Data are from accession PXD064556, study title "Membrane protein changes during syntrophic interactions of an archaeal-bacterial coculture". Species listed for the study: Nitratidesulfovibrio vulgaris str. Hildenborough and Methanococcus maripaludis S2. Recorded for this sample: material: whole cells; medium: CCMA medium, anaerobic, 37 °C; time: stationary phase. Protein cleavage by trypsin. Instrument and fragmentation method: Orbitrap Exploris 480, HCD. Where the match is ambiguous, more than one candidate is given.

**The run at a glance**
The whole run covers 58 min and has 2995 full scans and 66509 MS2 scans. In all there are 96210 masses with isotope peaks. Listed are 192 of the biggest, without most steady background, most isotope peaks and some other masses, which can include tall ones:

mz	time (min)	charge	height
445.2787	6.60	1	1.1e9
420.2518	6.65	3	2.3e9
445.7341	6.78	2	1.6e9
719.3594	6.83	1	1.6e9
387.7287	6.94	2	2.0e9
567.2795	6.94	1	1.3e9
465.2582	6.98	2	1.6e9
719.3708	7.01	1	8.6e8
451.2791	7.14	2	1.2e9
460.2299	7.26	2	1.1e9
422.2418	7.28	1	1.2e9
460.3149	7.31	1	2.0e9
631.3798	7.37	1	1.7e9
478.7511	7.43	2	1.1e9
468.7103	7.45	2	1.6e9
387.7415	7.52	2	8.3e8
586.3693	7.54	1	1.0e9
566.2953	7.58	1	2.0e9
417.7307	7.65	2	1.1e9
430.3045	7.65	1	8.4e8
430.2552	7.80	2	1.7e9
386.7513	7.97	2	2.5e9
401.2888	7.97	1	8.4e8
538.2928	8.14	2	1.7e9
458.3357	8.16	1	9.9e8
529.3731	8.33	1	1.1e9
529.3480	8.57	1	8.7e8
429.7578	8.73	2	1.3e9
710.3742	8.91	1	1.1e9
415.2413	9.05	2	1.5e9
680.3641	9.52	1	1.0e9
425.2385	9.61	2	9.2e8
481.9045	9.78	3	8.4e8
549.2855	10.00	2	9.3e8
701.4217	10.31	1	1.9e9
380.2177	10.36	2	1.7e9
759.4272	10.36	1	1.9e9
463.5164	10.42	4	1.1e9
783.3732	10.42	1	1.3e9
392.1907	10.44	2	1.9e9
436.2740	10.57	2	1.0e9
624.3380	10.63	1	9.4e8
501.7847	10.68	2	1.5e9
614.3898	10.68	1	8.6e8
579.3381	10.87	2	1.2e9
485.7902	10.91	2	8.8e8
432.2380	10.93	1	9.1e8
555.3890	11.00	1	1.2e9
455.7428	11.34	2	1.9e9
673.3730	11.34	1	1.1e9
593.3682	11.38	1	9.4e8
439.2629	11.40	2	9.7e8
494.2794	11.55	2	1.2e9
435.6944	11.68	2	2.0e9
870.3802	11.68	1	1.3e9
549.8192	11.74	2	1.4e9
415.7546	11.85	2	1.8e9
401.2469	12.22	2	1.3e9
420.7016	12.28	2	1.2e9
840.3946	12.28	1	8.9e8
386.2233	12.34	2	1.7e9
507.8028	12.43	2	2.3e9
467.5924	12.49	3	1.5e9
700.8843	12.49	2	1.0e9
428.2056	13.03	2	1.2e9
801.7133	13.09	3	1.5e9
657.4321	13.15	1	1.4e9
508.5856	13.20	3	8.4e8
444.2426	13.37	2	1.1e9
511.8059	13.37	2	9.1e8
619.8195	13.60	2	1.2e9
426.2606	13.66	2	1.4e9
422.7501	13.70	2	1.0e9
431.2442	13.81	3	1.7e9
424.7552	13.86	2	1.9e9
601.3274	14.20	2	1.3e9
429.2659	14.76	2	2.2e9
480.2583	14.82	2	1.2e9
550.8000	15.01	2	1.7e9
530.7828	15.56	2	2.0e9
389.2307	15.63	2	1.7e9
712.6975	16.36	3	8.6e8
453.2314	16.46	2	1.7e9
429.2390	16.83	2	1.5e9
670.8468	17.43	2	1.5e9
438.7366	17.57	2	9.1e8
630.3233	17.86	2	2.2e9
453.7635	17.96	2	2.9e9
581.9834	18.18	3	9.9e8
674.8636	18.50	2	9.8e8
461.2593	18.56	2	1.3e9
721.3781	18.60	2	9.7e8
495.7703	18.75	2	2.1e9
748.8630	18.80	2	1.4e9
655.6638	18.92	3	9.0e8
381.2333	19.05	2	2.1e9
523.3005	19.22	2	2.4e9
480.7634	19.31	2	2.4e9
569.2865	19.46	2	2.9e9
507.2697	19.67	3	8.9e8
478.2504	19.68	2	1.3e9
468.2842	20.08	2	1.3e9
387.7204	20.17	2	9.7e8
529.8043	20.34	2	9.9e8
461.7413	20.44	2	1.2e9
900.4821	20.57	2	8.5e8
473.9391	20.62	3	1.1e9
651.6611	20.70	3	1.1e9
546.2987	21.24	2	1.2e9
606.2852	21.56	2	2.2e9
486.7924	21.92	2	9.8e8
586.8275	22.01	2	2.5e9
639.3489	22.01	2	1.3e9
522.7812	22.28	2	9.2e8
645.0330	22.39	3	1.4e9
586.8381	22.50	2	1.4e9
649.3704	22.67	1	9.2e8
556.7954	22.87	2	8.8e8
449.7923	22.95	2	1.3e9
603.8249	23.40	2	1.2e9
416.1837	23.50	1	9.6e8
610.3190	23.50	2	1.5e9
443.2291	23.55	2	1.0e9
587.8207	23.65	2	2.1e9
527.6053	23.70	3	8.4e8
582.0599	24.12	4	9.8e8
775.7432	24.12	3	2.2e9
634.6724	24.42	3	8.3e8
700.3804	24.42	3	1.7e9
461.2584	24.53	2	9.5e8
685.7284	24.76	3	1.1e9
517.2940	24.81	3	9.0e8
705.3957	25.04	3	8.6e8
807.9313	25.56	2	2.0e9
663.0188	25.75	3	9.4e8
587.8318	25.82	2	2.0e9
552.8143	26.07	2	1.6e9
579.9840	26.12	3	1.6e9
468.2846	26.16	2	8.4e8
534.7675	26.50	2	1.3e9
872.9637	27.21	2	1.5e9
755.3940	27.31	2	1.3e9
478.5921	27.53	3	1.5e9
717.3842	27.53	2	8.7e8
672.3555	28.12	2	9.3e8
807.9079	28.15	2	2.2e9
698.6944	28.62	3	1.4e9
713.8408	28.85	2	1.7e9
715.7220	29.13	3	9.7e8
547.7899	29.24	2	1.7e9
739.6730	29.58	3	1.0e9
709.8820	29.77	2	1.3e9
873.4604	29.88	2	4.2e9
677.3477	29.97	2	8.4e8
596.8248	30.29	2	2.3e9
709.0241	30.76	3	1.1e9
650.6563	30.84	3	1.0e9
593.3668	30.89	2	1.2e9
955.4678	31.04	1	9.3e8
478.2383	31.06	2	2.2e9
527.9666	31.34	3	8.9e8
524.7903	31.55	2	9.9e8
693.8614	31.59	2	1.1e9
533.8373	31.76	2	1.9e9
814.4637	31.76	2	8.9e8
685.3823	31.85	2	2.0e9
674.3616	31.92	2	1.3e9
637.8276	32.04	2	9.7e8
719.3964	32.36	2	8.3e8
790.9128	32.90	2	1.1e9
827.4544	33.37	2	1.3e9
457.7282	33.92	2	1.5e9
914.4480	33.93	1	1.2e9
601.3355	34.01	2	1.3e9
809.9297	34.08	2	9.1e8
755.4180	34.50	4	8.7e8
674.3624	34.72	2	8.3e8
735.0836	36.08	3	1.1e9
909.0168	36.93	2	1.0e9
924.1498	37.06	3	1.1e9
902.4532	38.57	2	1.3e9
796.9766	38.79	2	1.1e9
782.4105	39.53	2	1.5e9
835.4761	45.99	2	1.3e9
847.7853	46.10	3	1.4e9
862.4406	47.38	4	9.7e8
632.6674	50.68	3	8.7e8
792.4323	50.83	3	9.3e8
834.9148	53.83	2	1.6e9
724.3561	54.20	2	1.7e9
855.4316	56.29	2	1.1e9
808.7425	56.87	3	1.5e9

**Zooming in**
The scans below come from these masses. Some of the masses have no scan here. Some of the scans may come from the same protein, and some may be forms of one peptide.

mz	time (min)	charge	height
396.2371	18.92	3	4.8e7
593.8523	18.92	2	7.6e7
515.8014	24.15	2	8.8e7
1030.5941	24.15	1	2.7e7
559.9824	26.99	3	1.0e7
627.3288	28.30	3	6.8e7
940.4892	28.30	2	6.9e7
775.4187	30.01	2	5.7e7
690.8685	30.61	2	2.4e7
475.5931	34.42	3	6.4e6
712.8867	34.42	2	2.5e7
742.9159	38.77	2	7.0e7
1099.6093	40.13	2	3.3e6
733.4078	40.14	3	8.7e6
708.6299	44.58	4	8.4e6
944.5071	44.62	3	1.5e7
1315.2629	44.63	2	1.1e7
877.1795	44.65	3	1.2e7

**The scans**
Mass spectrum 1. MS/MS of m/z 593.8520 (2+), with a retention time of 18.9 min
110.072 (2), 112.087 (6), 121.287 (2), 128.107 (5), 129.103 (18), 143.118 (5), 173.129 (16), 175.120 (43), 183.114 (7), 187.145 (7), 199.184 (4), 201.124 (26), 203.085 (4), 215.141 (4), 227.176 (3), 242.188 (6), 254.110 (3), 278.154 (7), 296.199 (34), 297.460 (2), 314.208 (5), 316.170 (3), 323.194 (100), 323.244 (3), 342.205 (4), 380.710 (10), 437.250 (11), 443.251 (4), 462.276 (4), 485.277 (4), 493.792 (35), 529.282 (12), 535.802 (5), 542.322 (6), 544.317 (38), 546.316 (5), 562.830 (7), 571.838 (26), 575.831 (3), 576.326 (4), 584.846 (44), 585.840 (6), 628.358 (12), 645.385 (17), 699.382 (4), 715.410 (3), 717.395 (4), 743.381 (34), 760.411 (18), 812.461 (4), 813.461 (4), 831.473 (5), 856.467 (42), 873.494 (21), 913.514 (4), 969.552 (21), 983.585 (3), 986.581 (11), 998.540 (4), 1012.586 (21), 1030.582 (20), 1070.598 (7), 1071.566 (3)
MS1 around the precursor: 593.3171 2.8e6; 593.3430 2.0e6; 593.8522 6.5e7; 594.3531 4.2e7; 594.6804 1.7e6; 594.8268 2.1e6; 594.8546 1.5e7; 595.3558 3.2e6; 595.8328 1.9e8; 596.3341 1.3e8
Matched peaks:
ion	m/z
y1+ +R	175.12
y4+ +NTR	546.32
y5+ +V	645.39
y5++	323.19
y6+ +D	760.41
y6++	380.71
y7+ +L	873.49
y7++	437.25
y8+ +I	986.58
y8++	493.79
y9++ +T	544.32
b2+ +VT	201.12
b3+ +I	314.21
b5+ +LD	542.32
b9+	1012.59
y4-NH3+	529.28
y5-NH3+	628.36
y6-NH3+	743.38
y8-NH3+	969.55
y8-NH3++	485.28
y9-NH3+	1070.60
y9-NH3++	535.80
b2-H2O+	183.11
b3-H2O+	296.20
a2+	173.13
precursor-H2O++	584.85
int TI-CO	187.15
int TI	215.14
int IL	227.18
int ILD	342.21
int TILD	443.25
imm R-NH3	112.09
Candidate: VTILDVNTRR 98%
From: Alanine dehydrogenase (ald, Q6LX40, Methanococcus maripaludis)

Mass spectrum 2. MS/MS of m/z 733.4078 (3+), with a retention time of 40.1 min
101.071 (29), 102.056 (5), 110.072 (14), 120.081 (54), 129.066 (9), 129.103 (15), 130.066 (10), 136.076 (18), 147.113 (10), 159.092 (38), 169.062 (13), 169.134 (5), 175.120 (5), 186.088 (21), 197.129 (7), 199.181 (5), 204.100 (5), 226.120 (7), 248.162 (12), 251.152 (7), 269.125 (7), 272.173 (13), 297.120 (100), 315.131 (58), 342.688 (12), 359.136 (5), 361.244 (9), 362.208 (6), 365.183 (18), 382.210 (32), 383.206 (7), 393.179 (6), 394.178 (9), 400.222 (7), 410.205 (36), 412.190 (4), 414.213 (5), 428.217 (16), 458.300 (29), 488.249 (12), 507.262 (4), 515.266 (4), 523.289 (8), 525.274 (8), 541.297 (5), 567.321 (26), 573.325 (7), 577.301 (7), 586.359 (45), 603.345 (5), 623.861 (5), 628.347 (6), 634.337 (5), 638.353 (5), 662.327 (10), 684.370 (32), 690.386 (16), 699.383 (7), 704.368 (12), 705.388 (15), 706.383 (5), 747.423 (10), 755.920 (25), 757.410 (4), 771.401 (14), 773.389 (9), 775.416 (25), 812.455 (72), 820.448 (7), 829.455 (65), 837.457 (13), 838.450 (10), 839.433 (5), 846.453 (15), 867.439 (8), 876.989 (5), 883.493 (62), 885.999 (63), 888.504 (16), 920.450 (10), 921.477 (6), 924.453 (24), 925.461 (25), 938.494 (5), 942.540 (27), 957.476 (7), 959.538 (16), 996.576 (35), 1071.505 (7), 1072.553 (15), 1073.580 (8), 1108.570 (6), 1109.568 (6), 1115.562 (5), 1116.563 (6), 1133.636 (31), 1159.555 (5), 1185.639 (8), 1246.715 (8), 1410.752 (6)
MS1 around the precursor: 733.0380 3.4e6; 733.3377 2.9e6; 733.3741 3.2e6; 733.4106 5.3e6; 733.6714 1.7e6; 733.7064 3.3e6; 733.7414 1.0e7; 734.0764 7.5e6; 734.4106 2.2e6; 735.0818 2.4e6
Matched peaks:
ion	m/z
y1+ +K	147.11
y2+ +T	248.16
y3+ +L	361.24
y5+ +PQ	586.36
y7+ +PE	812.46
y8+ +A	883.49
y9+ +L	996.58
y10+ +H	1133.64
y10++	567.32
y11+ +L	1246.72
y11++	623.86
y12++ +Y	705.39
y13++ +T	755.92
y14++ +F	829.46
y15++ +L	886.00
y16++ +I	942.54
y18+++ +GQ	690.39
b3+ +EGQ	315.13
b4+ +I	428.22
b5+ +L	541.30
y1-H2O+	129.10
y14-H2O++	820.45
y15-H2O++	876.99
b2-H2O+	169.06
b3-H2O+	297.12
b4-H2O+	410.21
b5-H2O+	523.29
b7-H2O+	771.40
b15-H2O++	846.45
a1+	102.06
a4+	400.22
int GQ	186.09
int PQ	226.12
int LH	251.15
int LFT	362.21
int FTY-H2O	394.18
int FTY	412.19
int YLH	414.21
int TYLH	515.27
int LFTY	525.27
imm Q	101.07
imm H	110.07
imm F	120.08
imm Y	136.08
Candidate: EGQILFTYLHLAPEPQLTK 99%
From: Alanine dehydrogenase (ald, Q6LX40, Methanococcus maripaludis)

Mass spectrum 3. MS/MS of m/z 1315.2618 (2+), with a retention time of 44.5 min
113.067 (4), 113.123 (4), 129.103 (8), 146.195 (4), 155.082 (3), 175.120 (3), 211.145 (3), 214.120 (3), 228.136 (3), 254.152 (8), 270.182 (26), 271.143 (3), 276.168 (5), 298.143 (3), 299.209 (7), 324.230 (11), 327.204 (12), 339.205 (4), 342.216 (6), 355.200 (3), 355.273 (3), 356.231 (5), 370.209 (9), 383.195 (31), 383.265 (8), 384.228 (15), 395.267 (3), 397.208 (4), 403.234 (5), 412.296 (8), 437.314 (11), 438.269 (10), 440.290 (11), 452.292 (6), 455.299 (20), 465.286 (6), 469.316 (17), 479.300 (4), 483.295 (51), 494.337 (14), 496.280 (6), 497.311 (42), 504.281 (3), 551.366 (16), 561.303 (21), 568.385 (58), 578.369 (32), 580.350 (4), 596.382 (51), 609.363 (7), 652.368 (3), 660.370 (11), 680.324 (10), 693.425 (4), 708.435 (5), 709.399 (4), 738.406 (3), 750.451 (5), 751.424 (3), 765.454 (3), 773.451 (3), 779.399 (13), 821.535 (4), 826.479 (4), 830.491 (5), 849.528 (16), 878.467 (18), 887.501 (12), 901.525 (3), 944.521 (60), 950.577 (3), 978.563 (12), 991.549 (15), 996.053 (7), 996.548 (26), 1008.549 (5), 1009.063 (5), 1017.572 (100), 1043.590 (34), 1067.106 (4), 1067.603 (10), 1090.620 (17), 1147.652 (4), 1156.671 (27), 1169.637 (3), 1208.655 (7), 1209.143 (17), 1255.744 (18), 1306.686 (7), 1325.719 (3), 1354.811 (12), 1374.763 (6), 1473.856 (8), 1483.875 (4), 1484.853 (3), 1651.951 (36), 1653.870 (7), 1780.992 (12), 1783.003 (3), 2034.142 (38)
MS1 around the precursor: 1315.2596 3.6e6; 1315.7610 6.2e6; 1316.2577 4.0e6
Matched peaks:
ion	m/z
y4+	403.23
y5+ +T	504.28
y6+ +G	561.30
y7+ +V	660.37
y8+ +I	773.45
y10+ +GG	887.50
y11+ +G	944.52
y12+ +V	1043.59
y13+ +I	1156.67
y14+ +V	1255.74
y15+ +V	1354.81
y16+ +E	1483.88
y18+ +PA	1651.95
y18++	826.48
y19+ +E	1780.99
y22+ +PGV	2034.14
y22++	1017.57
y23++ +V	1067.11
b3+ +GVL	270.18
b4+ +L	383.27
b5+ +G	440.29
b6+ +G	497.31
b7+ +V	596.38
b8+ +P	693.43
b9+ +G	750.45
b10+ +V	849.53
b11+ +E	978.56
b15+	1374.76
b16+ +V	1473.86
y22-NH3++	1009.06
b6-H2O+	479.30
b7-H2O+	578.37
a2+	129.10
a4+	355.27
a5+	412.30
a6+	469.32
a7+	568.39
a10+	821.54
a11+	950.58
int PG	155.08
int GGV	214.12
int LGG	228.14
int GVP	254.15
int VGGG	271.14
int EPA	298.14
int LGGV	327.20
int PGVE	383.20
int VEPA	397.21
int PAEVV	496.28
int PAEVVI	609.36
Candidate: GVLLGGVPGVEPAEVVIVGGGIVGTNAAK 99%
From: Alanine dehydrogenase (ald, Q6LX40, Methanococcus maripaludis)

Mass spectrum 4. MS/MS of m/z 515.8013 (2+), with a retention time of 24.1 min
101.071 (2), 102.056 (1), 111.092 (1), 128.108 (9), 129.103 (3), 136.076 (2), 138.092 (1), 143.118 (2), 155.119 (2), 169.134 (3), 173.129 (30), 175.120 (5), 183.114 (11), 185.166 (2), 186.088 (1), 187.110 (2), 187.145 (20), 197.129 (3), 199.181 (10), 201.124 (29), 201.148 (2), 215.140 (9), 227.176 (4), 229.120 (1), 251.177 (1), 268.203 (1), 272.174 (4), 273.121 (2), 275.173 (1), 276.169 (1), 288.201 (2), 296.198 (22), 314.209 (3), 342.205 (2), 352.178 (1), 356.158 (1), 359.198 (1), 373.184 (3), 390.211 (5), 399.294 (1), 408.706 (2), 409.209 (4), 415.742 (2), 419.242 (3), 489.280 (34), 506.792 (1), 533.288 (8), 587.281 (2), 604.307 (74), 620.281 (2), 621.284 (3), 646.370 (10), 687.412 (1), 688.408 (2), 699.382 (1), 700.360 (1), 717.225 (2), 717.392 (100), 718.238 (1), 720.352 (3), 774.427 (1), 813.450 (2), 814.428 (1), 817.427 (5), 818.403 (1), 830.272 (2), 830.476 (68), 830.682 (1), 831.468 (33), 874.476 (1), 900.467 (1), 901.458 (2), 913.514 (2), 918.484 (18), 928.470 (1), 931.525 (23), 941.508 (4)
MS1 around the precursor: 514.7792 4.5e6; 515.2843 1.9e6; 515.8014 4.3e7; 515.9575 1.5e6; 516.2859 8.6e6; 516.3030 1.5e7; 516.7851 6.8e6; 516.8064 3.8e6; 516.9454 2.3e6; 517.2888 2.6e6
Against scan 1, the neutral mass is about 156.10 Da lighter. Recurring here: scan 1's b2+, b3+ and y1+. Shifted by that mass, divided by the ion's charge: scan 1's y4+ to 390.21 (y3+ here), y5+ to 489.28 (y4+ here), y6+ to 604.31 (y5+ here), y7+ to 717.39 (y6+ here), y7++ to 359.20 (y6++ here).
Matched peaks:
ion	m/z
y1+ +R	175.12
y2+ +T	276.17
y3+ +N	390.21
y4+ +V	489.28
y5+ +D	604.31
y6+ +L	717.39
y6++	359.20
y7+ +I	830.48
y7++	415.74
y8+ +T	931.53
b2+ +VT	201.12
b3+ +I	314.21
y3-NH3+	373.18
y5-NH3+	587.28
y6-H2O+	699.38
y6-NH3+	700.36
y7-NH3+	813.45
y8-H2O+	913.51
b2-H2O+	183.11
b3-H2O+	296.20
a2+	173.13
precursor-H2O++	506.79
int TI-CO	187.15
int TI-H2O	197.13
int IL-CO	199.18
int TI	215.14
int IL	227.18
int LD	229.12
int ILD	342.21
Candidate: VTILDVNTR 99%
From: Alanine dehydrogenase (ald, Q6LX40, Methanococcus maripaludis)
Probable co-eluting peptide: LSGQLNFPR, 2+, precursor 516.29. Ions: y2+ 272.17, y3+ 419.24, y4+ 533.29, y5+ 646.37, y6+ 774.43, y8+ 918.48

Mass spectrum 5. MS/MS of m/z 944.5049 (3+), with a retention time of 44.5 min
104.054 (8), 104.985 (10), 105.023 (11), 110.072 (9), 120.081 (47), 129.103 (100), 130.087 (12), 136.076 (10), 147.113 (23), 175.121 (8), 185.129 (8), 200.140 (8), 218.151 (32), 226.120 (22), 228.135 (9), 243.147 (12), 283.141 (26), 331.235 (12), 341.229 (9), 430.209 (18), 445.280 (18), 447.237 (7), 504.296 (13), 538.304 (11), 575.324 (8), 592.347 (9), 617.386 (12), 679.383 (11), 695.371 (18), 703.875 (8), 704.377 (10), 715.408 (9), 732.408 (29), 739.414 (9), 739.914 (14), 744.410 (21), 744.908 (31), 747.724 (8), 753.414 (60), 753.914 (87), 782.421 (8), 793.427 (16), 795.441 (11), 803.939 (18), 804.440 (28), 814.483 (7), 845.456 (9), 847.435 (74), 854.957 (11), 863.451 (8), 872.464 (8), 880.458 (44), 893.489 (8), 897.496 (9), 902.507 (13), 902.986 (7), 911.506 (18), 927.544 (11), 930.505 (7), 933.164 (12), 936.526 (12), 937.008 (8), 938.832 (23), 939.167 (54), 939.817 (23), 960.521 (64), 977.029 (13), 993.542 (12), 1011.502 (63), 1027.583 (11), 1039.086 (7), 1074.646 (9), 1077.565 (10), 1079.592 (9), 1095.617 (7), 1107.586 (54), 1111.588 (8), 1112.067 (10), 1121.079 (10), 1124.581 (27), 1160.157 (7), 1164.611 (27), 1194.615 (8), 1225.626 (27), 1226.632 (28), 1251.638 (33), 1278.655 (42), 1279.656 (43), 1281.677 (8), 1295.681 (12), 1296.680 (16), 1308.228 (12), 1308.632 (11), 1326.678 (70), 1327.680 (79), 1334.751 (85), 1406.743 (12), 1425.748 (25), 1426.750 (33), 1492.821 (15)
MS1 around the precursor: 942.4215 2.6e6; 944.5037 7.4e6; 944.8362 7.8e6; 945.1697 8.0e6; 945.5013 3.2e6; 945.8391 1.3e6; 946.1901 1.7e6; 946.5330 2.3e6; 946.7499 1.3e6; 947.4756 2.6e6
Matched peaks:
ion	m/z
y1+ +K	147.11
y2+ +A	218.15
y3+ +I	331.24
y4+ +N	445.28
y5+ +F	592.35
y6+ +S	679.38
y7+ +N	793.43
y8+ +S	880.46
y9+ +M	1011.50
y10+ +L	1124.58
y11+ +T	1225.63
y12+ +T	1326.68
y13+ +V	1425.75
b3+ +RLA	341.23
b4+ +Y	504.30
b5+ +L	617.39
b6+ +D	732.41
b7+ +D	847.44
b8+ +I	960.52
b9+ +F	1107.59
b10+ +G	1164.61
b11+ +N	1278.66
b12+ +K	1406.74
b12++	703.88
b13++ +V	753.41
b14++ +T	803.94
y1-H2O+	129.10
y1-NH3+	130.09
y2-H2O+	200.14
y5-NH3+	575.32
y13-H2O++	704.38
b12-NH3++	695.37
b13-H2O++	744.41
b13-NH3++	744.91
b15-H2O++	845.46
b20-NH3++	1112.07
a9+	1079.59
precursor-NH3+++	938.83
int LA	185.13
int NI	228.14
int NK	243.15
int FGNK	447.24
imm M	104.05
imm F	120.08
imm Y	136.08
b13++ isotope	753.91
b14++ isotope	804.44
precursor-NH3+++ isotope	939.17
y11+ isotope	1226.63
b11+ isotope	1279.66
y12+ isotope	1327.68
y13+ isotope	1426.75
Candidate: RLAYLDDIFGNKVTTLMSNSFNIAK 99%
From: Alanine dehydrogenase (ald, Q6LX40, Methanococcus maripaludis)

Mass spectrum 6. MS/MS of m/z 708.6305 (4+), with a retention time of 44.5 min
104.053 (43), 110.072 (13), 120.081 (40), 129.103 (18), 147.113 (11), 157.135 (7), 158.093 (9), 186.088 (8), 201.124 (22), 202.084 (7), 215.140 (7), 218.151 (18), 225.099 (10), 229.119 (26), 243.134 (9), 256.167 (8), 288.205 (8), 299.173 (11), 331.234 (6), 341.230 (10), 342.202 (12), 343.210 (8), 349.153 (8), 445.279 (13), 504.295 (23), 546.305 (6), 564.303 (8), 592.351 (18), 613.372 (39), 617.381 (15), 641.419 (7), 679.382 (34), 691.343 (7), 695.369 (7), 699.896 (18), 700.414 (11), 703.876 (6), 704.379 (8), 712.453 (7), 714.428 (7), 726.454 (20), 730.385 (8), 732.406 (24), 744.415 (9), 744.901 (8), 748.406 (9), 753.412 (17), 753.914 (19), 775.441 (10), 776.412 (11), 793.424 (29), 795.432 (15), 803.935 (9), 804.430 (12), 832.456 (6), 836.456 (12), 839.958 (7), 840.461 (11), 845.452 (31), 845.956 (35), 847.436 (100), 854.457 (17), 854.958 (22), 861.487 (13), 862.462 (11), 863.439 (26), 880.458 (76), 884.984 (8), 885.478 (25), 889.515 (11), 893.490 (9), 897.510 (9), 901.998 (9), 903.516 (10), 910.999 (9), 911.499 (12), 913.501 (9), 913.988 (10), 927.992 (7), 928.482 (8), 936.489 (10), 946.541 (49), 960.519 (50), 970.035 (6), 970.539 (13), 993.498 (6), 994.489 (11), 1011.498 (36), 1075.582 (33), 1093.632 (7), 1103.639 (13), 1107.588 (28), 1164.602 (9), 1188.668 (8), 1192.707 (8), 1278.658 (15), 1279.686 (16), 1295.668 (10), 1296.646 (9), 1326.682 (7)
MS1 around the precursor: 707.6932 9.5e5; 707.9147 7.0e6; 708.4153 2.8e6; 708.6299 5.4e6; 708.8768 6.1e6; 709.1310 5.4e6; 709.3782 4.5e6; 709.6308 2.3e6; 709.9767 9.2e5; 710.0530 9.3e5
The same neutral mass as scan 5, in a different charge state and at about the same time. Recurring here: that scan's y3+, y4+, y5+, y6+, y7+, y8+, y9+ and y12+.
Matched peaks:
ion	m/z
y1+ +K	147.11
y2+ +A	218.15
y3+ +I	331.23
y4+ +N	445.28
y5+ +F	592.35
y6+ +S	679.38
y7+ +N	793.42
y8+ +S	880.46
y9+ +M	1011.50
y12+ +TTL	1326.68
y17++	936.49
b3+ +RLA	341.23
b4+ +Y	504.30
b5+ +L	617.38
b6+ +D	732.41
b7+ +D	847.44
b8+ +I	960.52
b9+ +F	1107.59
b10+ +G	1164.60
b11+ +N	1278.66
b12++ +K	703.88
b13++ +V	753.41
b14++ +T	803.94
b15++ +T	854.46
b16++ +L	911.00
y1-H2O+	129.10
y2-NH3+	201.12
y8-NH3+	863.44
y9-H2O+	993.50
b12-NH3++	695.37
b13-H2O++	744.42
b13-NH3++	744.90
b14-NH3++	795.43
b15-H2O++	845.45
b15-NH3++	845.96
b16-H2O++	902.00
precursor-NH3++++	704.38
int SN	202.08
int TL	215.14
int LD	229.12
int NIA	299.17
int NSF	349.15
imm M	104.05
imm F	120.08
b13++ isotope	753.91
b14++ isotope	804.43
b15++ isotope	854.96
b16++ isotope	911.50
Candidate: RLAYLDDIFGNKVTTLMSNSFNIAK 99%
From: Alanine dehydrogenase (ald, Q6LX40, Methanococcus maripaludis)

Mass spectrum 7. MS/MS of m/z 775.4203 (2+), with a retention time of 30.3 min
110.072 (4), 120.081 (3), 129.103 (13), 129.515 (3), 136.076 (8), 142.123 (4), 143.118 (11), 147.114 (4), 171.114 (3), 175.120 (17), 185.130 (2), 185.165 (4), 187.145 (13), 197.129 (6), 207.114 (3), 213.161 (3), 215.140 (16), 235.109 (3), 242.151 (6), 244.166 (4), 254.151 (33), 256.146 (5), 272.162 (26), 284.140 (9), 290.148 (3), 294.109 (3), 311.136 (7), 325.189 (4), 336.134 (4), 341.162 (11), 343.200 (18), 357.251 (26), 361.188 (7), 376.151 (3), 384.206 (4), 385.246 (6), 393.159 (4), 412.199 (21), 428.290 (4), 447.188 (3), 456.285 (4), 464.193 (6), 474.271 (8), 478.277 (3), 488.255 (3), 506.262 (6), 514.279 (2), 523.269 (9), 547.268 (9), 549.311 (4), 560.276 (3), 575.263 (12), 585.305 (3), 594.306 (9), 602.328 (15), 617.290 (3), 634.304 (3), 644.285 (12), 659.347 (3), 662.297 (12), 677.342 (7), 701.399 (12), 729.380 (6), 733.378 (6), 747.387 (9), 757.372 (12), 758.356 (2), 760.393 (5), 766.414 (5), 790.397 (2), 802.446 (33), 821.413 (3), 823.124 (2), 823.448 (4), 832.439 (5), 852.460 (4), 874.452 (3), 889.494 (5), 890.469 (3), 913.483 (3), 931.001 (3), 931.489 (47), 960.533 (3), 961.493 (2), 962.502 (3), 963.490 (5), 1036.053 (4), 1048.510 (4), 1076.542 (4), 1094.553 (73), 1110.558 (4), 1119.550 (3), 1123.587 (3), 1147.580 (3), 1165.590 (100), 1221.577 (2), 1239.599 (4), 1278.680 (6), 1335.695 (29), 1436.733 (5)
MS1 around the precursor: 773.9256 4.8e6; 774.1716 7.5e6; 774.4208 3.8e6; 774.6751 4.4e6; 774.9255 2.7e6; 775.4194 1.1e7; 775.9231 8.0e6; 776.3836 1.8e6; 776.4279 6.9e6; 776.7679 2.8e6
Matched peaks:
ion	m/z
y1+ +R	175.12
y2+ +D	290.15
y3+ +A	361.19
y4+ +L	474.27
y5+ +Q	602.33
y6+ +V	701.40
y7+ +T	802.45
y8+ +E	931.49
y9+ +Y	1094.55
y10+ +A	1165.59
y11+ +I	1278.68
y12+ +G	1335.70
y13+ +T	1436.73
b2+ +IT	215.14
b3+ +G	272.16
b4+ +I	385.25
b5+ +A	456.29
y5-NH3+	585.31
y8-H2O+	913.48
y10-H2O+	1147.58
y12-H2O++	659.35
b2-H2O+	197.13
b3-H2O+	254.15
a2+	187.15
a3+	244.17
a4+	357.25
a5+	428.29
precursor-H2O++	766.41
int GI-CO	143.12
int GI	171.11
int IA	185.13
int AY-CO	207.11
int AY	235.11
int QL	242.15
int TGIA	343.20
imm Y	136.08
Candidate: ITGIAYETVQLADR 99%
From: Alanine dehydrogenase (ald, Q6LX40, Methanococcus maripaludis)

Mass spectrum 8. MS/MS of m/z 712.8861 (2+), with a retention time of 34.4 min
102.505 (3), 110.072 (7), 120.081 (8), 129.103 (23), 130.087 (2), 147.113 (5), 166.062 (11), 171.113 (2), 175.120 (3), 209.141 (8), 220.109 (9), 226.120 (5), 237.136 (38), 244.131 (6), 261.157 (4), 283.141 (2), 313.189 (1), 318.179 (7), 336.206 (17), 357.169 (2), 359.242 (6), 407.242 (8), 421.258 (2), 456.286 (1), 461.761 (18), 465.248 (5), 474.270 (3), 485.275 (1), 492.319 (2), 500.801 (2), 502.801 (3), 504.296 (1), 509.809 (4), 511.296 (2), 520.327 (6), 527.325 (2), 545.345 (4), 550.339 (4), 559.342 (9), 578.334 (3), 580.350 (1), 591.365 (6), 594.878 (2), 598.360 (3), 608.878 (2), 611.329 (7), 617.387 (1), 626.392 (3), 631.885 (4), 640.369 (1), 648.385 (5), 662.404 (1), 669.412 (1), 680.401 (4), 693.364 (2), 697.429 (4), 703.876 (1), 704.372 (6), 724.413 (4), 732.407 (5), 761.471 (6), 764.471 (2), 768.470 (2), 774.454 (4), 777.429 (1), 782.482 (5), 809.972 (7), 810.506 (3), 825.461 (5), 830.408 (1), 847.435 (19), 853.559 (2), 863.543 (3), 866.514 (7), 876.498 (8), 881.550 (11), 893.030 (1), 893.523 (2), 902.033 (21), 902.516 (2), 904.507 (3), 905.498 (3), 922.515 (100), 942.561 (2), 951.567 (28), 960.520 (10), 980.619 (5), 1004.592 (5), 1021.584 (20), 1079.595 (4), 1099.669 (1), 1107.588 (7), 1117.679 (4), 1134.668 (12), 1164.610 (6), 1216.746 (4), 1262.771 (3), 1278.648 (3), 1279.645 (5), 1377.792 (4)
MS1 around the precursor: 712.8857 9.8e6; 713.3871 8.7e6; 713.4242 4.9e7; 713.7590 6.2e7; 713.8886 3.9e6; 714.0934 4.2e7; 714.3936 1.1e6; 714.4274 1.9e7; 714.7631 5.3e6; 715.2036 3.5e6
Relative to scan 5, the neutral mass is about 1406.74 Da lighter. The peaks in common include that scan's b4+, b6+, b7+, b8+, b9+, b10+, b11+ and y1+.
Matched peaks:
ion	m/z
y1+ +K	147.11
y2+ +N	261.16
y3+ +G	318.18
y4+ +F	465.25
y5+ +I	578.33
y6+ +D	693.36
b4+	504.30
b6+ +LD	732.41
b7+ +D	847.44
b8+ +I	960.52
b9+ +F	1107.59
b10+ +G	1164.61
b11+ +N	1278.65
y1-H2O+	129.10
y1-NH3+	130.09
y2-NH3+	244.13
b7-NH3+	830.41
a9+	1079.60
precursor-H2O++	703.88
precursor-NH3++	704.37
imm F	120.08
b11+ isotope	1279.65
Candidate: RLAYLDDIFGNK 99%
From: Alanine dehydrogenase (ald, Q6LX40, Methanococcus maripaludis)
Probable co-eluting peptide: VHVALAGLDKLVPTLHDALR, 3+, precursor 713.42. Ions: y1+ 175.12, b2+ 237.14, b3+ 336.21, y3+ 359.24, b4+ 407.24, y4+ 474.27, b5+ 520.33, b6+ 591.37, y5+ 611.33, b7+ 648.39, y6+ 724.41, b8+ 761.47, y7+ 825.46, b9+ 876.50, y8+ 922.52, b10+ 1004.59, y9+ 1021.58, b11+ 1117.68, y10+ 1134.67, b12+ 1216.75, y11+ 1262.77, y12+ 1377.79

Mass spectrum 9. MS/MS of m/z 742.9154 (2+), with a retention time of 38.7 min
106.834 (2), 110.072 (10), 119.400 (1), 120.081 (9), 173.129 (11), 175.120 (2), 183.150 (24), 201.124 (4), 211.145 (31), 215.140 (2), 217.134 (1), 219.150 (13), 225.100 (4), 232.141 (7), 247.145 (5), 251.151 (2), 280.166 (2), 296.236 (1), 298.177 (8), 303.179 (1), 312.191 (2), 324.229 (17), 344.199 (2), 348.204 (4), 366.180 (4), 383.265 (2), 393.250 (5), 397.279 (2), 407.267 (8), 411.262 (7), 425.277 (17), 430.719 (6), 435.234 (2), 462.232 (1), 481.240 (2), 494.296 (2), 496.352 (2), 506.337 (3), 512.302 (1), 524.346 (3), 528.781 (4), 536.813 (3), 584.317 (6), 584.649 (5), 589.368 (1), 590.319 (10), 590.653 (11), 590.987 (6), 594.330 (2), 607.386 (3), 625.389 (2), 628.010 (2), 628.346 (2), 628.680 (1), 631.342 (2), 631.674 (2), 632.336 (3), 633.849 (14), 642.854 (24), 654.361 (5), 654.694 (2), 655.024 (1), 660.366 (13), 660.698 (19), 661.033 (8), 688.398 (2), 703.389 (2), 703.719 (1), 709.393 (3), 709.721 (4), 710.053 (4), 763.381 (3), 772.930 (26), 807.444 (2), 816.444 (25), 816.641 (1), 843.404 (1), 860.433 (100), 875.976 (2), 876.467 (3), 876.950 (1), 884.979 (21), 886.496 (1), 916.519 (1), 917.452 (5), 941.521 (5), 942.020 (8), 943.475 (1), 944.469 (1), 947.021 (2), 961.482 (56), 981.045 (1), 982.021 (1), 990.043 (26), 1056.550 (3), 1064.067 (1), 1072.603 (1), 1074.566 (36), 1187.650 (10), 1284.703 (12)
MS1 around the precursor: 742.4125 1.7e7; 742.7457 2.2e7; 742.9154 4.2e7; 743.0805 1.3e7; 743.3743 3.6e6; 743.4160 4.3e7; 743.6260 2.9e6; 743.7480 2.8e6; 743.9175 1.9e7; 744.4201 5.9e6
Matched peaks:
ion	m/z
y1+ +R	175.12
y2+ +G	232.14
y3+ +A	303.18
y6+ +SEI	632.34
y7+ +M	763.38
y8+ +P	860.43
y8++	430.72
y9+ +T	961.48
y9++	481.24
y10+ +L	1074.57
y11+ +L	1187.65
y11++	594.33
y12+ +P	1284.70
y12++	642.85
b2+ +SL	201.12
b3+ +P	298.18
b4+ +L	411.26
b5+ +L	524.35
b6+ +T	625.39
y8-NH3+	843.40
y9-H2O+	943.48
y10-H2O+	1056.55
y10-H2O++	528.78
y12-H2O++	633.85
b3-H2O+	280.17
b4-H2O+	393.25
b5-H2O+	506.34
b6-H2O+	607.39
a2+	173.13
a4+	383.27
a5+	496.35
int LP-CO	183.15
int LP	211.15
int LT	215.14
int LTP	312.19
int LPL	324.23
int PLLT	425.28
Candidate: SLPLLTPMSEIAGR 99%
From: Alanine dehydrogenase (ald, Q6LX40, Methanococcus maripaludis)
Probable co-eluting peptide: VFPLHSPFIDRVELITEGR, 3+, precursor 742.41. Ions: b2+ 247.15, b3+ 344.20, y4+ 462.23, y6+ 688.40, y8+ 916.52

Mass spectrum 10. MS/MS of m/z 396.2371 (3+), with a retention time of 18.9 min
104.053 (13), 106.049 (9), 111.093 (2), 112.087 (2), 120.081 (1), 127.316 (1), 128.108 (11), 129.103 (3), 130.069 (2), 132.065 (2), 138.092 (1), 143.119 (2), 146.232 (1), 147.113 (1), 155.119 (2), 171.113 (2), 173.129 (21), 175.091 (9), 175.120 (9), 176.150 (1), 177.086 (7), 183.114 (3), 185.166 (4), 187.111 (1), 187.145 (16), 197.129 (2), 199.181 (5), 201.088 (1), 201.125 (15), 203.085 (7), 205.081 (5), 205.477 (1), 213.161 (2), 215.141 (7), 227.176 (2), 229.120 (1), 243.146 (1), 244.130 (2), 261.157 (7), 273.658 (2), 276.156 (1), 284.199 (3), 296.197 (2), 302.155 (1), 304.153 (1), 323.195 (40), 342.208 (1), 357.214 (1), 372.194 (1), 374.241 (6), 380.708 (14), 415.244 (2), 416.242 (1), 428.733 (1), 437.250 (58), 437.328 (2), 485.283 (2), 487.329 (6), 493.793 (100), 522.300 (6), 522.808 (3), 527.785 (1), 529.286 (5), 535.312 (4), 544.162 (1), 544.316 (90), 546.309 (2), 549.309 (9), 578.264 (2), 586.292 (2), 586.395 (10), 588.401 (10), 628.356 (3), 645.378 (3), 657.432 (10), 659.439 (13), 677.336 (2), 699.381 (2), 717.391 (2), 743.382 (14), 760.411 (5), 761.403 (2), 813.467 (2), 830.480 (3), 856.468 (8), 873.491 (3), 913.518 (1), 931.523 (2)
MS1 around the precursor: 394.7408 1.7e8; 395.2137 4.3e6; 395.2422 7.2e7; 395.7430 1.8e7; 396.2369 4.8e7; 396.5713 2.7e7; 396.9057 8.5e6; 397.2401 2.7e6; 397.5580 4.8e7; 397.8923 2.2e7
Same neutral mass as scan 1, in a different charge state and at about the same time. The peaks in common include that scan's y5+, y5++, y6+, y6++, y7+, y7++, y8++ and y9++.
Matched peaks:
ion	m/z
y1+ +R	175.12
y4+ +NTR	546.31
y4++	273.66
y5+ +V	645.38
y5++	323.20
y6+ +D	760.41
y6++	380.71
y7+ +L	873.49
y7++	437.25
y8++ +I	493.79
y9++ +T	544.32
b2+ +VT	201.13
b8+	856.47
y3-NH3+	415.24
y4-NH3+	529.29
y5-NH3+	628.36
y6-NH3+	743.38
y6-NH3++	372.19
y7-NH3++	428.73
y8-NH3++	485.28
y9-H2O++	535.31
b2-H2O+	183.11
b3-H2O+	296.20
a2+	173.13
int TI-CO	187.15
int TI-H2O	197.13
int IL-CO	199.18
int TI	215.14
int IL	227.18
int LD	229.12
imm R-NH3	112.09
Candidate: VTILDVNTRR 99%
From: Alanine dehydrogenase (ald, Q6LX40, Methanococcus maripaludis)

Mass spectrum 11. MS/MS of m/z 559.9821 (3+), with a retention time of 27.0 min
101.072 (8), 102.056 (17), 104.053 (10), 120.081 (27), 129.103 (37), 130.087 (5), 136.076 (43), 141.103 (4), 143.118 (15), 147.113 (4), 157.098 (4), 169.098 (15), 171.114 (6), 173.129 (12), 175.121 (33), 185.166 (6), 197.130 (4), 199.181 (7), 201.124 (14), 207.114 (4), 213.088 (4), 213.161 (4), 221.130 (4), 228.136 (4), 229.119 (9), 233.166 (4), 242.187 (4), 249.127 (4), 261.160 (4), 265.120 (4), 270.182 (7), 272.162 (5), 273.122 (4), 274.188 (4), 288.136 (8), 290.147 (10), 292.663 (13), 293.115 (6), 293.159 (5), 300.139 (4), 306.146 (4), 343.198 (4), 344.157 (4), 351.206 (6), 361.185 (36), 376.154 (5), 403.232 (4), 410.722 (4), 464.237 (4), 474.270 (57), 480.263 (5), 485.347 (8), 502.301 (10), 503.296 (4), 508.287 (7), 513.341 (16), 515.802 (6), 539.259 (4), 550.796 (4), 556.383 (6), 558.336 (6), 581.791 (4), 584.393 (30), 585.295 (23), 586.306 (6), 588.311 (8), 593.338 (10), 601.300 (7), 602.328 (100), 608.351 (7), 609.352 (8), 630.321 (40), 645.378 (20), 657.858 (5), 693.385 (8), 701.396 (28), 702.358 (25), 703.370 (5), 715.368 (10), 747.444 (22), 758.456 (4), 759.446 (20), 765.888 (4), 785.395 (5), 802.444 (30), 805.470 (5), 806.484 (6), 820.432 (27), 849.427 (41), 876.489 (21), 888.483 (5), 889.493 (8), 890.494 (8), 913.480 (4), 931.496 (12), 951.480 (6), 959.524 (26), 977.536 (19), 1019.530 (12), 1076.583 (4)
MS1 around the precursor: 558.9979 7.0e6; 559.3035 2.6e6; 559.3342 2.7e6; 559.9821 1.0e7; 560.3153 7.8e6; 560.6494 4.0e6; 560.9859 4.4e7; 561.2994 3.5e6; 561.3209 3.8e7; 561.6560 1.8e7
Relative to scan 7, this peptide measures about 128.10 Da heavier. The peaks in common include scan 7's y1+, y2+, y3+, y4+, y5+, y6+, y7+ and y8+. Moved by the same mass: that scan's b4+ to 513.34 (b5+ here).
Matched peaks:
ion	m/z
y1+ +R	175.12
y2+ +D	290.15
y3+ +A	361.19
y4+ +L	474.27
y5+ +Q	602.33
y6+ +V	701.40
y6++	351.21
y7+ +T	802.44
y8+ +E	931.50
b2+ +KI	242.19
b5+ +TGI	513.34
b7+ +AY	747.44
b8+ +E	876.49
b9+ +T	977.54
y2-NH3+	273.12
y3-NH3+	344.16
y5-H2O++	292.66
y5-NH3++	293.16
y8-H2O+	913.48
b9-H2O+	959.52
b9-H2O++	480.26
a5+	485.35
int GI-CO	143.12
int GI	171.11
int TV-CO	173.13
int TV	201.12
int VQ	228.14
int YE-CO	265.12
int ITG	272.16
int YE	293.12
int TGIA	343.20
imm Q	101.07
imm E	102.06
imm Y	136.08
Candidate: KITGIAYETVQLADR 99%
From: Alanine dehydrogenase (ald, Q6LX40, Methanococcus maripaludis)

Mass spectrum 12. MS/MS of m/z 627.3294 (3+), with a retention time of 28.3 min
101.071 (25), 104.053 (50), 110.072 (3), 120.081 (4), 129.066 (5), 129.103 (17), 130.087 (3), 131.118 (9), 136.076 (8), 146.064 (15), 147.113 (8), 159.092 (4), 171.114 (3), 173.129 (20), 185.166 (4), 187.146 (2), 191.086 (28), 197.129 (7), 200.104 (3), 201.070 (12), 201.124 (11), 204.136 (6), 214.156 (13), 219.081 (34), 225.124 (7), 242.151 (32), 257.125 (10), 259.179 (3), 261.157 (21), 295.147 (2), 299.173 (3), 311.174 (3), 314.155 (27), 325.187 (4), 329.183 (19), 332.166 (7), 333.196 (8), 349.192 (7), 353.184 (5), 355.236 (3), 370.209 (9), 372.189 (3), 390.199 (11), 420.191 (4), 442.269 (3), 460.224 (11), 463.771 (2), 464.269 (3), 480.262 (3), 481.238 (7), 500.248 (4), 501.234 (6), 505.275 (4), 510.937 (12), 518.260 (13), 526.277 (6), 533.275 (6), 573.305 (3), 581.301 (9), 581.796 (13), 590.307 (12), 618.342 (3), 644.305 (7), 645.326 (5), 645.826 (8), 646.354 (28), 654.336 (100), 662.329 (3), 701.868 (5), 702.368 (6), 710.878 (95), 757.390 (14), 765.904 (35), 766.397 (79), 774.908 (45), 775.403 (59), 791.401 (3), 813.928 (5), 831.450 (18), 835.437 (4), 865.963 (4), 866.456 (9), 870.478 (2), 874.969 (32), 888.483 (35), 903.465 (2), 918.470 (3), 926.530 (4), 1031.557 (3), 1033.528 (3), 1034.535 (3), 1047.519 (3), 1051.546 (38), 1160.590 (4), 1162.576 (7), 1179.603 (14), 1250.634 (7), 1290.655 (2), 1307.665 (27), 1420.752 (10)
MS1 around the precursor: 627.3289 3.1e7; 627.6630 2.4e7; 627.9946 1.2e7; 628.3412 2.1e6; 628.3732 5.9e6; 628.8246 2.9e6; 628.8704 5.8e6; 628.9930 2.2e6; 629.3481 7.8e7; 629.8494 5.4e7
Matched peaks:
ion	m/z
y1+ +K	147.11
y2+ +G	204.14
y3+ +G	261.16
y4+ +E	390.20
y5+ +Q	518.26
y6+ +K	646.35
y7+ +E	775.40
y8+ +L	888.48
y9+ +Y	1051.55
y9++	526.28
y10+ +Q	1179.60
y10++	590.31
y11+ +A	1250.63
y12+ +G	1307.67
y12++	654.34
y13+ +L	1420.75
y13++	710.88
y14++ +Q	774.91
y15++ +I	831.45
y16++ +S	874.97
b2+ +MS	219.08
b3+ +I	332.17
b4+ +Q	460.22
b5+ +L	573.31
y1-H2O+	129.10
y1-NH3+	130.09
y4-H2O+	372.19
y5-H2O+	500.25
y5-NH3+	501.23
y7-H2O+	757.39
y8-H2O+	870.48
y9-H2O+	1033.53
y10-NH3+	1162.58
y10-H2O++	581.30
y10-NH3++	581.80
y12-H2O++	645.33
y12-NH3++	645.83
y13-H2O++	701.87
y13-NH3++	702.37
y14-H2O++	765.90
y14-NH3++	766.40
y16-H2O++	865.96
y16-NH3++	866.46
b2-H2O+	201.07
b3-H2O+	314.16
a2+	191.09
int GA	129.07
int LG	171.11
int SI-CO	173.13
int AQ	200.10
int SI	201.12
int IQ-CO	214.16
int IQ	242.15
int GAQ	257.13
int QLG	299.17
int SIQ-H2O	311.17
int SIQ	329.18
int IQL	355.24
int QLGA	370.21
int GAQY	420.19
int SIQL	442.27
imm Q	101.07
imm M	104.05
imm Y	136.08
y9-H2O+ isotope	1034.54
Candidate: MSIQLGAQYLEKQEGGK 99%
From: Alanine dehydrogenase (ald, Q6LX40, Methanococcus maripaludis)

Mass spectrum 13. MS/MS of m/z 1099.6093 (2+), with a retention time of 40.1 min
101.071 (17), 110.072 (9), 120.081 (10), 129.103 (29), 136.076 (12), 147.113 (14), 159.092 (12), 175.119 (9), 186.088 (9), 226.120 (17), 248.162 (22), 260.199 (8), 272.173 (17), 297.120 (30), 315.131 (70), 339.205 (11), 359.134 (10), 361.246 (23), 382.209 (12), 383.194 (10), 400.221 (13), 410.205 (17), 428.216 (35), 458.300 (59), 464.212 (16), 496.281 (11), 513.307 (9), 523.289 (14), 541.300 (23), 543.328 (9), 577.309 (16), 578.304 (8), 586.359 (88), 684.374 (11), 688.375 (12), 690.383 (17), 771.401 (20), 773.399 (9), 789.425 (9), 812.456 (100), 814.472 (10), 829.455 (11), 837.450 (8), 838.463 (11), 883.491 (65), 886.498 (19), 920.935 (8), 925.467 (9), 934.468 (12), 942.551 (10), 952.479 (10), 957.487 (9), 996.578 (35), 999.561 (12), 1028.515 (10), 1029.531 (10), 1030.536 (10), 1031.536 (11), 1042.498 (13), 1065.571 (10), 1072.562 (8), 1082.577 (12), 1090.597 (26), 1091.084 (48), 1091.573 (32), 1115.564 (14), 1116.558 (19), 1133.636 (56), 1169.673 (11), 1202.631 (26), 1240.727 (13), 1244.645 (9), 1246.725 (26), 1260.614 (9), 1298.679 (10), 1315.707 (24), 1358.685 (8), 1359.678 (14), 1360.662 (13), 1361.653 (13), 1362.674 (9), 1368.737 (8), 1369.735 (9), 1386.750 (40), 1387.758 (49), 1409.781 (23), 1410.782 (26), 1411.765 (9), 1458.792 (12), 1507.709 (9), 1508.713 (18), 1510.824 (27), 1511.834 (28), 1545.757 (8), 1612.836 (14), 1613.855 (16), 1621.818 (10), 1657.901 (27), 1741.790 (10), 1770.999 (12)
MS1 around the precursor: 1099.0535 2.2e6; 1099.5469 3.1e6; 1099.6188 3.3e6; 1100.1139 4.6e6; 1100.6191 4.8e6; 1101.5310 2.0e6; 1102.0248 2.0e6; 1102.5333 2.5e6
Same neutral mass as scan 2, at another charge and at about the same time. Recurring here: scan 2's y3+, y5+, y7+, y8+, y9+, y10+, y11+ and y14++.
Matched peaks:
ion	m/z
y1+ +K	147.11
y2+ +T	248.16
y3+ +L	361.25
y5+ +PQ	586.36
y7+ +PE	812.46
y8+ +A	883.49
y9+ +L	996.58
y10+ +H	1133.64
y11+ +L	1246.73
y12+ +Y	1409.78
y13+ +T	1510.82
y14+ +F	1657.90
y14++	829.46
y15+ +L	1771.00
b3+ +EGQ	315.13
b4+ +I	428.22
b5+ +L	541.30
b6+ +F	688.38
b7+ +T	789.43
b8+ +Y	952.48
b9+ +L	1065.57
b10+ +H	1202.63
b11+ +L	1315.71
b12+ +A	1386.75
b14+ +PE	1612.84
y1-H2O+	129.10
b3-H2O+	297.12
b4-H2O+	410.21
b5-H2O+	523.29
b7-H2O+	771.40
b8-H2O+	934.47
b11-NH3+	1298.68
b12-H2O+	1368.74
a4+	400.22
a5+	513.31
precursor-H2O++	1090.60
precursor-NH3++	1091.08
int GQ	186.09
int PQ	226.12
int PQL	339.21
imm Q	101.07
imm H	110.07
imm F	120.08
imm Y	136.08
b12-H2O+ isotope	1369.74
b12+ isotope	1387.76
y12+ isotope	1410.78
y13+ isotope	1511.83
Candidate: EGQILFTYLHLAPEPQLTK 99%
From: Alanine dehydrogenase (ald, Q6LX40, Methanococcus maripaludis)

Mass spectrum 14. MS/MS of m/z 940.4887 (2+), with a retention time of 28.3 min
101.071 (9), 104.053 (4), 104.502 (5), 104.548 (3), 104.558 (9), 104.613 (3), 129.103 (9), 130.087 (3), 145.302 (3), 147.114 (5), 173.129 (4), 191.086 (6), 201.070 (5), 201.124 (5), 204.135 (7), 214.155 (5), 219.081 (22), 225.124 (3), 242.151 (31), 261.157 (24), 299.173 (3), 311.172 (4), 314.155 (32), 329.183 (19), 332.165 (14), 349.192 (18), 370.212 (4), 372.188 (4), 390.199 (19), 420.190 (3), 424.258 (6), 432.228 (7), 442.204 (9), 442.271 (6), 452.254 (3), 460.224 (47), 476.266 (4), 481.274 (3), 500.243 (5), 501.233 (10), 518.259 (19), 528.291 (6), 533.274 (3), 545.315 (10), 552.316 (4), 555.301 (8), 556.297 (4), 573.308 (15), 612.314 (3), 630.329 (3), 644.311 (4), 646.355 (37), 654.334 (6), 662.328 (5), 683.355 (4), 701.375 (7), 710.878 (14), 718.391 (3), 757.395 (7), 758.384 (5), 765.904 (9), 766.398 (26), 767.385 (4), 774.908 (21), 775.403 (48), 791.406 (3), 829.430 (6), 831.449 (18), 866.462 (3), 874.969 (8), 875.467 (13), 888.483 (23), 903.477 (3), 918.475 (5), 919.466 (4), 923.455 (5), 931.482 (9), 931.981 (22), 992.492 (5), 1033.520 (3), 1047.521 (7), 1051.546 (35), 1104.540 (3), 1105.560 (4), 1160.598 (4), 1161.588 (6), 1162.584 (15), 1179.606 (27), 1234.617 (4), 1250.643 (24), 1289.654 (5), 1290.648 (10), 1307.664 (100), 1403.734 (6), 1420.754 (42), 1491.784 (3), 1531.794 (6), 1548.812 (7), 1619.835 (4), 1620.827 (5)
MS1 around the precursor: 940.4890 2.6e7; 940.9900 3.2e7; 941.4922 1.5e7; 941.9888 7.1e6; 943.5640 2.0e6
The same neutral mass as scan 12, at another charge and at about the same time. Recurring here: that scan's y11+, y12+, y12++, y13+, y13++, y14++, y15++ and y16++.
Matched peaks:
ion	m/z
y1+ +K	147.11
y2+ +G	204.14
y3+ +G	261.16
y4+ +E	390.20
y5+ +Q	518.26
y6+ +K	646.36
y7+ +E	775.40
y8+ +L	888.48
y9+ +Y	1051.55
y10+ +Q	1179.61
y11+ +A	1250.64
y12+ +G	1307.66
y12++	654.33
y13+ +L	1420.75
y13++	710.88
y14+ +Q	1548.81
y14++	774.91
y15++ +I	831.45
y16++ +S	874.97
b2+ +MS	219.08
b3+ +I	332.17
b4+ +Q	460.22
b5+ +L	573.31
b6+ +G	630.33
b7+ +A	701.38
b8+ +Q	829.43
b9+ +Y	992.49
b11+ +LE	1234.62
y1-H2O+	129.10
y1-NH3+	130.09
y4-H2O+	372.19
y5-H2O+	500.24
y5-NH3+	501.23
y10-H2O+	1161.59
y10-NH3+	1162.58
y12-H2O+	1289.65
y12-NH3+	1290.65
y13-NH3+	1403.73
y14-NH3+	1531.79
y14-H2O++	765.90
y14-NH3++	766.40
b2-H2O+	201.07
b3-H2O+	314.16
b5-H2O+	555.30
b6-H2O+	612.31
b7-H2O+	683.36
a2+	191.09
a4+	432.23
a5+	545.32
precursor-H2O++	931.48
precursor-NH3++	931.98
int SI-CO	173.13
int SI	201.12
int IQ-CO	214.16
int IQ	242.15
int QLG	299.17
int SIQ-H2O	311.17
int SIQ	329.18
int QLGA	370.21
int GAQY	420.19
int SIQL	442.27
imm Q	101.07
imm M	104.05
y16++ isotope	875.47
Candidate: MSIQLGAQYLEKQEGGK 99%
From: Alanine dehydrogenase (ald, Q6LX40, Methanococcus maripaludis)

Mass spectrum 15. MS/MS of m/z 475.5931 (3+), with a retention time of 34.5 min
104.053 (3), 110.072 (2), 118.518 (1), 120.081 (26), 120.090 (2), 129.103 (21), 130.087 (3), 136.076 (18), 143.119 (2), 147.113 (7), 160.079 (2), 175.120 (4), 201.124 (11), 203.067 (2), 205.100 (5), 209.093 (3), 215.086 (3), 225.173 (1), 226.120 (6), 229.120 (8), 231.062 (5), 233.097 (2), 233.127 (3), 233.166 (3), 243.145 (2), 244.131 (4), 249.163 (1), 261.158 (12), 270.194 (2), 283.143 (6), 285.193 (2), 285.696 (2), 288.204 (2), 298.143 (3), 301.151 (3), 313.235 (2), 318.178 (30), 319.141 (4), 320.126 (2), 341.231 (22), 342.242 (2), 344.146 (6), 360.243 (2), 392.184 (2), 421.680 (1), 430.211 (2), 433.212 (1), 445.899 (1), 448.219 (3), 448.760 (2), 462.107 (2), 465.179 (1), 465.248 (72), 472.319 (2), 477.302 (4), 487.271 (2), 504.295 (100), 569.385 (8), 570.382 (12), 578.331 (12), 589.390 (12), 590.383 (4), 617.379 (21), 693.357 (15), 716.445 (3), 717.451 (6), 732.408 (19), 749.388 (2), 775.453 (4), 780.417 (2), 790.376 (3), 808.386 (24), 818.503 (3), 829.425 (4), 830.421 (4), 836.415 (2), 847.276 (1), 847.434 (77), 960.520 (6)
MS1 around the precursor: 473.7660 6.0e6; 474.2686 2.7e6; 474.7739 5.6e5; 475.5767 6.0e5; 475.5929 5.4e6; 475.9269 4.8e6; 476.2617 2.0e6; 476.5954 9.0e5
Same neutral mass as scan 8, at another charge and at about the same time. Recurring here: that scan's b7+, b8+, y1+, y2+, y3+, y4+, y5+ and y6+.
Matched peaks:
ion	m/z
y1+ +K	147.11
y2+ +N	261.16
y3+ +G	318.18
y4+ +F	465.25
y4++	233.13
y5+ +I	578.33
y6+ +D	693.36
y7+ +D	808.39
b2+ +RL	270.19
b3+ +A	341.23
b4+ +Y	504.30
b5+ +L	617.38
b6+ +D	732.41
b7+ +D	847.43
b8+ +I	960.52
y1-H2O+	129.10
y1-NH3+	130.09
y2-H2O+	243.15
y2-NH3+	244.13
y3-NH3+	301.15
y4-NH3+	448.22
y7-H2O+	790.38
b4-NH3+	487.27
b7-H2O+	829.43
a3+	313.24
int LD-CO	201.12
int DD-CO	203.07
int FG	205.10
int LD	229.12
int DD	231.06
int FGN	319.14
int LDD	344.15
int YLD	392.18
int DIFG	433.21
imm F	120.08
imm Y	136.08
b7-H2O+ isotope	830.42
Candidate: RLAYLDDIFGNK 99%
From: Alanine dehydrogenase (ald, Q6LX40, Methanococcus maripaludis)

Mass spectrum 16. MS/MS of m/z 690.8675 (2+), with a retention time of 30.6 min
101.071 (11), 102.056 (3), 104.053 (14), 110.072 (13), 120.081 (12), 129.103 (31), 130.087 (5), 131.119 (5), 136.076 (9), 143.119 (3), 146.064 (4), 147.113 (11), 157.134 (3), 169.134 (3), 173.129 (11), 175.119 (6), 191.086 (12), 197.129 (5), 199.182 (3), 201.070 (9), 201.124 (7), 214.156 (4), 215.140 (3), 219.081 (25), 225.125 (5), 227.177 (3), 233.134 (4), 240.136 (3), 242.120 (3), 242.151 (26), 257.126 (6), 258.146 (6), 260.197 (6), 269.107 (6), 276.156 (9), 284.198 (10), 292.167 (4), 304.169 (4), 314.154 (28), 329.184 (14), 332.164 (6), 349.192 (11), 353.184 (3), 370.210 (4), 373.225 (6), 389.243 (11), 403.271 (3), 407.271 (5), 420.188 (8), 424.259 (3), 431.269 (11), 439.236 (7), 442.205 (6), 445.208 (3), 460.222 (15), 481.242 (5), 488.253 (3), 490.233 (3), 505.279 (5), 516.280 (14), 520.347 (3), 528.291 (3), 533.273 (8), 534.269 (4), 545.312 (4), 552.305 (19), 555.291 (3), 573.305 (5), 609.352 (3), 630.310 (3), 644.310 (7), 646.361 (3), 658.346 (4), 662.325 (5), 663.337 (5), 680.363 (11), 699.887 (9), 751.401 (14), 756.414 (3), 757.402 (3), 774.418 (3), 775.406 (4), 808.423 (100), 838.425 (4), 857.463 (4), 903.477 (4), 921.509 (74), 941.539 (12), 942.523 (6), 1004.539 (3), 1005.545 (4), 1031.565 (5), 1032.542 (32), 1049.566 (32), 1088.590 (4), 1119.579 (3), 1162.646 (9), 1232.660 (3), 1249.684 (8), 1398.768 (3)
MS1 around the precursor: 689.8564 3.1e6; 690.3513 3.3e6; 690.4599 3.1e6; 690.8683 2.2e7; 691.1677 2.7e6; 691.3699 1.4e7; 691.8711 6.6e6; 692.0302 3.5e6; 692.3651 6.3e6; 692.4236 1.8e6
Relative to scan 14, this peptide measures about 499.24 Da lighter. Shared peaks include that scan's b2+, b3+, b4+, b5+ and y1+. Moved by the same mass: that scan's y7+ to 276.16 (y2+ here), y8+ to 389.24 (y3+ here), y9+ to 552.31 (y4+ here), y10+ to 680.36 (y5+ here), y11+ to 751.40 (y6+ here).
Matched peaks:
ion	m/z
y1+ +K	147.11
y2+ +E	276.16
y3+ +L	389.24
y4+ +Y	552.31
y5+ +Q	680.36
y6+ +A	751.40
y7+ +G	808.42
y8+ +L	921.51
y9+ +Q	1049.57
y10+ +I	1162.65
y11+ +S	1249.68
b2+ +MS	219.08
b3+ +I	332.16
b4+ +Q	460.22
b5+ +L	573.31
y1-H2O+	129.10
y1-NH3+	130.09
y2-H2O+	258.15
y5-NH3+	663.34
y9-H2O+	1031.57
y9-NH3+	1032.54
y9-H2O++	516.28
y11-NH3+	1232.66
b2-H2O+	201.07
b3-H2O+	314.15
a2+	191.09
a3+	304.17
a5+	545.31
int SI-CO	173.13
int SI	201.12
int IQ-CO	214.16
int IQ	242.15
int GAQ	257.13
int SIQ	329.18
int QLGA	370.21
int GAQY	420.19
imm Q	101.07
imm E	102.06
imm M	104.05
imm Y	136.08
Candidate: MSIQLGAQYLEK 99%
From: Alanine dehydrogenase (ald, Q6LX40, Methanococcus maripaludis)

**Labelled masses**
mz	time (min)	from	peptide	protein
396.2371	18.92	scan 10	VTILDVNTRR	ald
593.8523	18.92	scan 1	VTILDVNTRR	ald
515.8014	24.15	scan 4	VTILDVNTR	ald
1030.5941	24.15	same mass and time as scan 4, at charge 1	VTILDVNTR	ald
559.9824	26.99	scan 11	KITGIAYETVQLADR	ald
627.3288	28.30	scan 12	MSIQLGAQYLEKQEGGK	ald
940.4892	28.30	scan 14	MSIQLGAQYLEKQEGGK	ald
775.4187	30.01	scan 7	ITGIAYETVQLADR	ald
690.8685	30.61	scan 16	MSIQLGAQYLEK	ald
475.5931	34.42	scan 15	RLAYLDDIFGNK	ald
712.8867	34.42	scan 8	RLAYLDDIFGNK	ald
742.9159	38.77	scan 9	SLPLLTPMSEIAGR	ald
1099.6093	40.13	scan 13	EGQILFTYLHLAPEPQLTK	ald
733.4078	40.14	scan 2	EGQILFTYLHLAPEPQLTK	ald
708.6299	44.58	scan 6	RLAYLDDIFGNKVTTLMSNSFNIAK	ald
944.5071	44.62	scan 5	RLAYLDDIFGNKVTTLMSNSFNIAK	ald
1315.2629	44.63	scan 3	GVLLGGVPGVEPAEVVIVGGGIVGTNAAK	ald
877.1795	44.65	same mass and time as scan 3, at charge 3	GVLLGGVPGVEPAEVVIVGGGIVGTNAAK	ald

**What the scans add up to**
- Scans 1, 2, 3, 4, 5, 6, 7, 8, 9, 10, 11, 12, 13, 14, 15 and 16: 11 peptides of Alanine dehydrogenase (ald, Q6LX40, Methanococcus maripaludis). These scans cover residues 87-105, 111-185 and 194-227 of its 373 residues.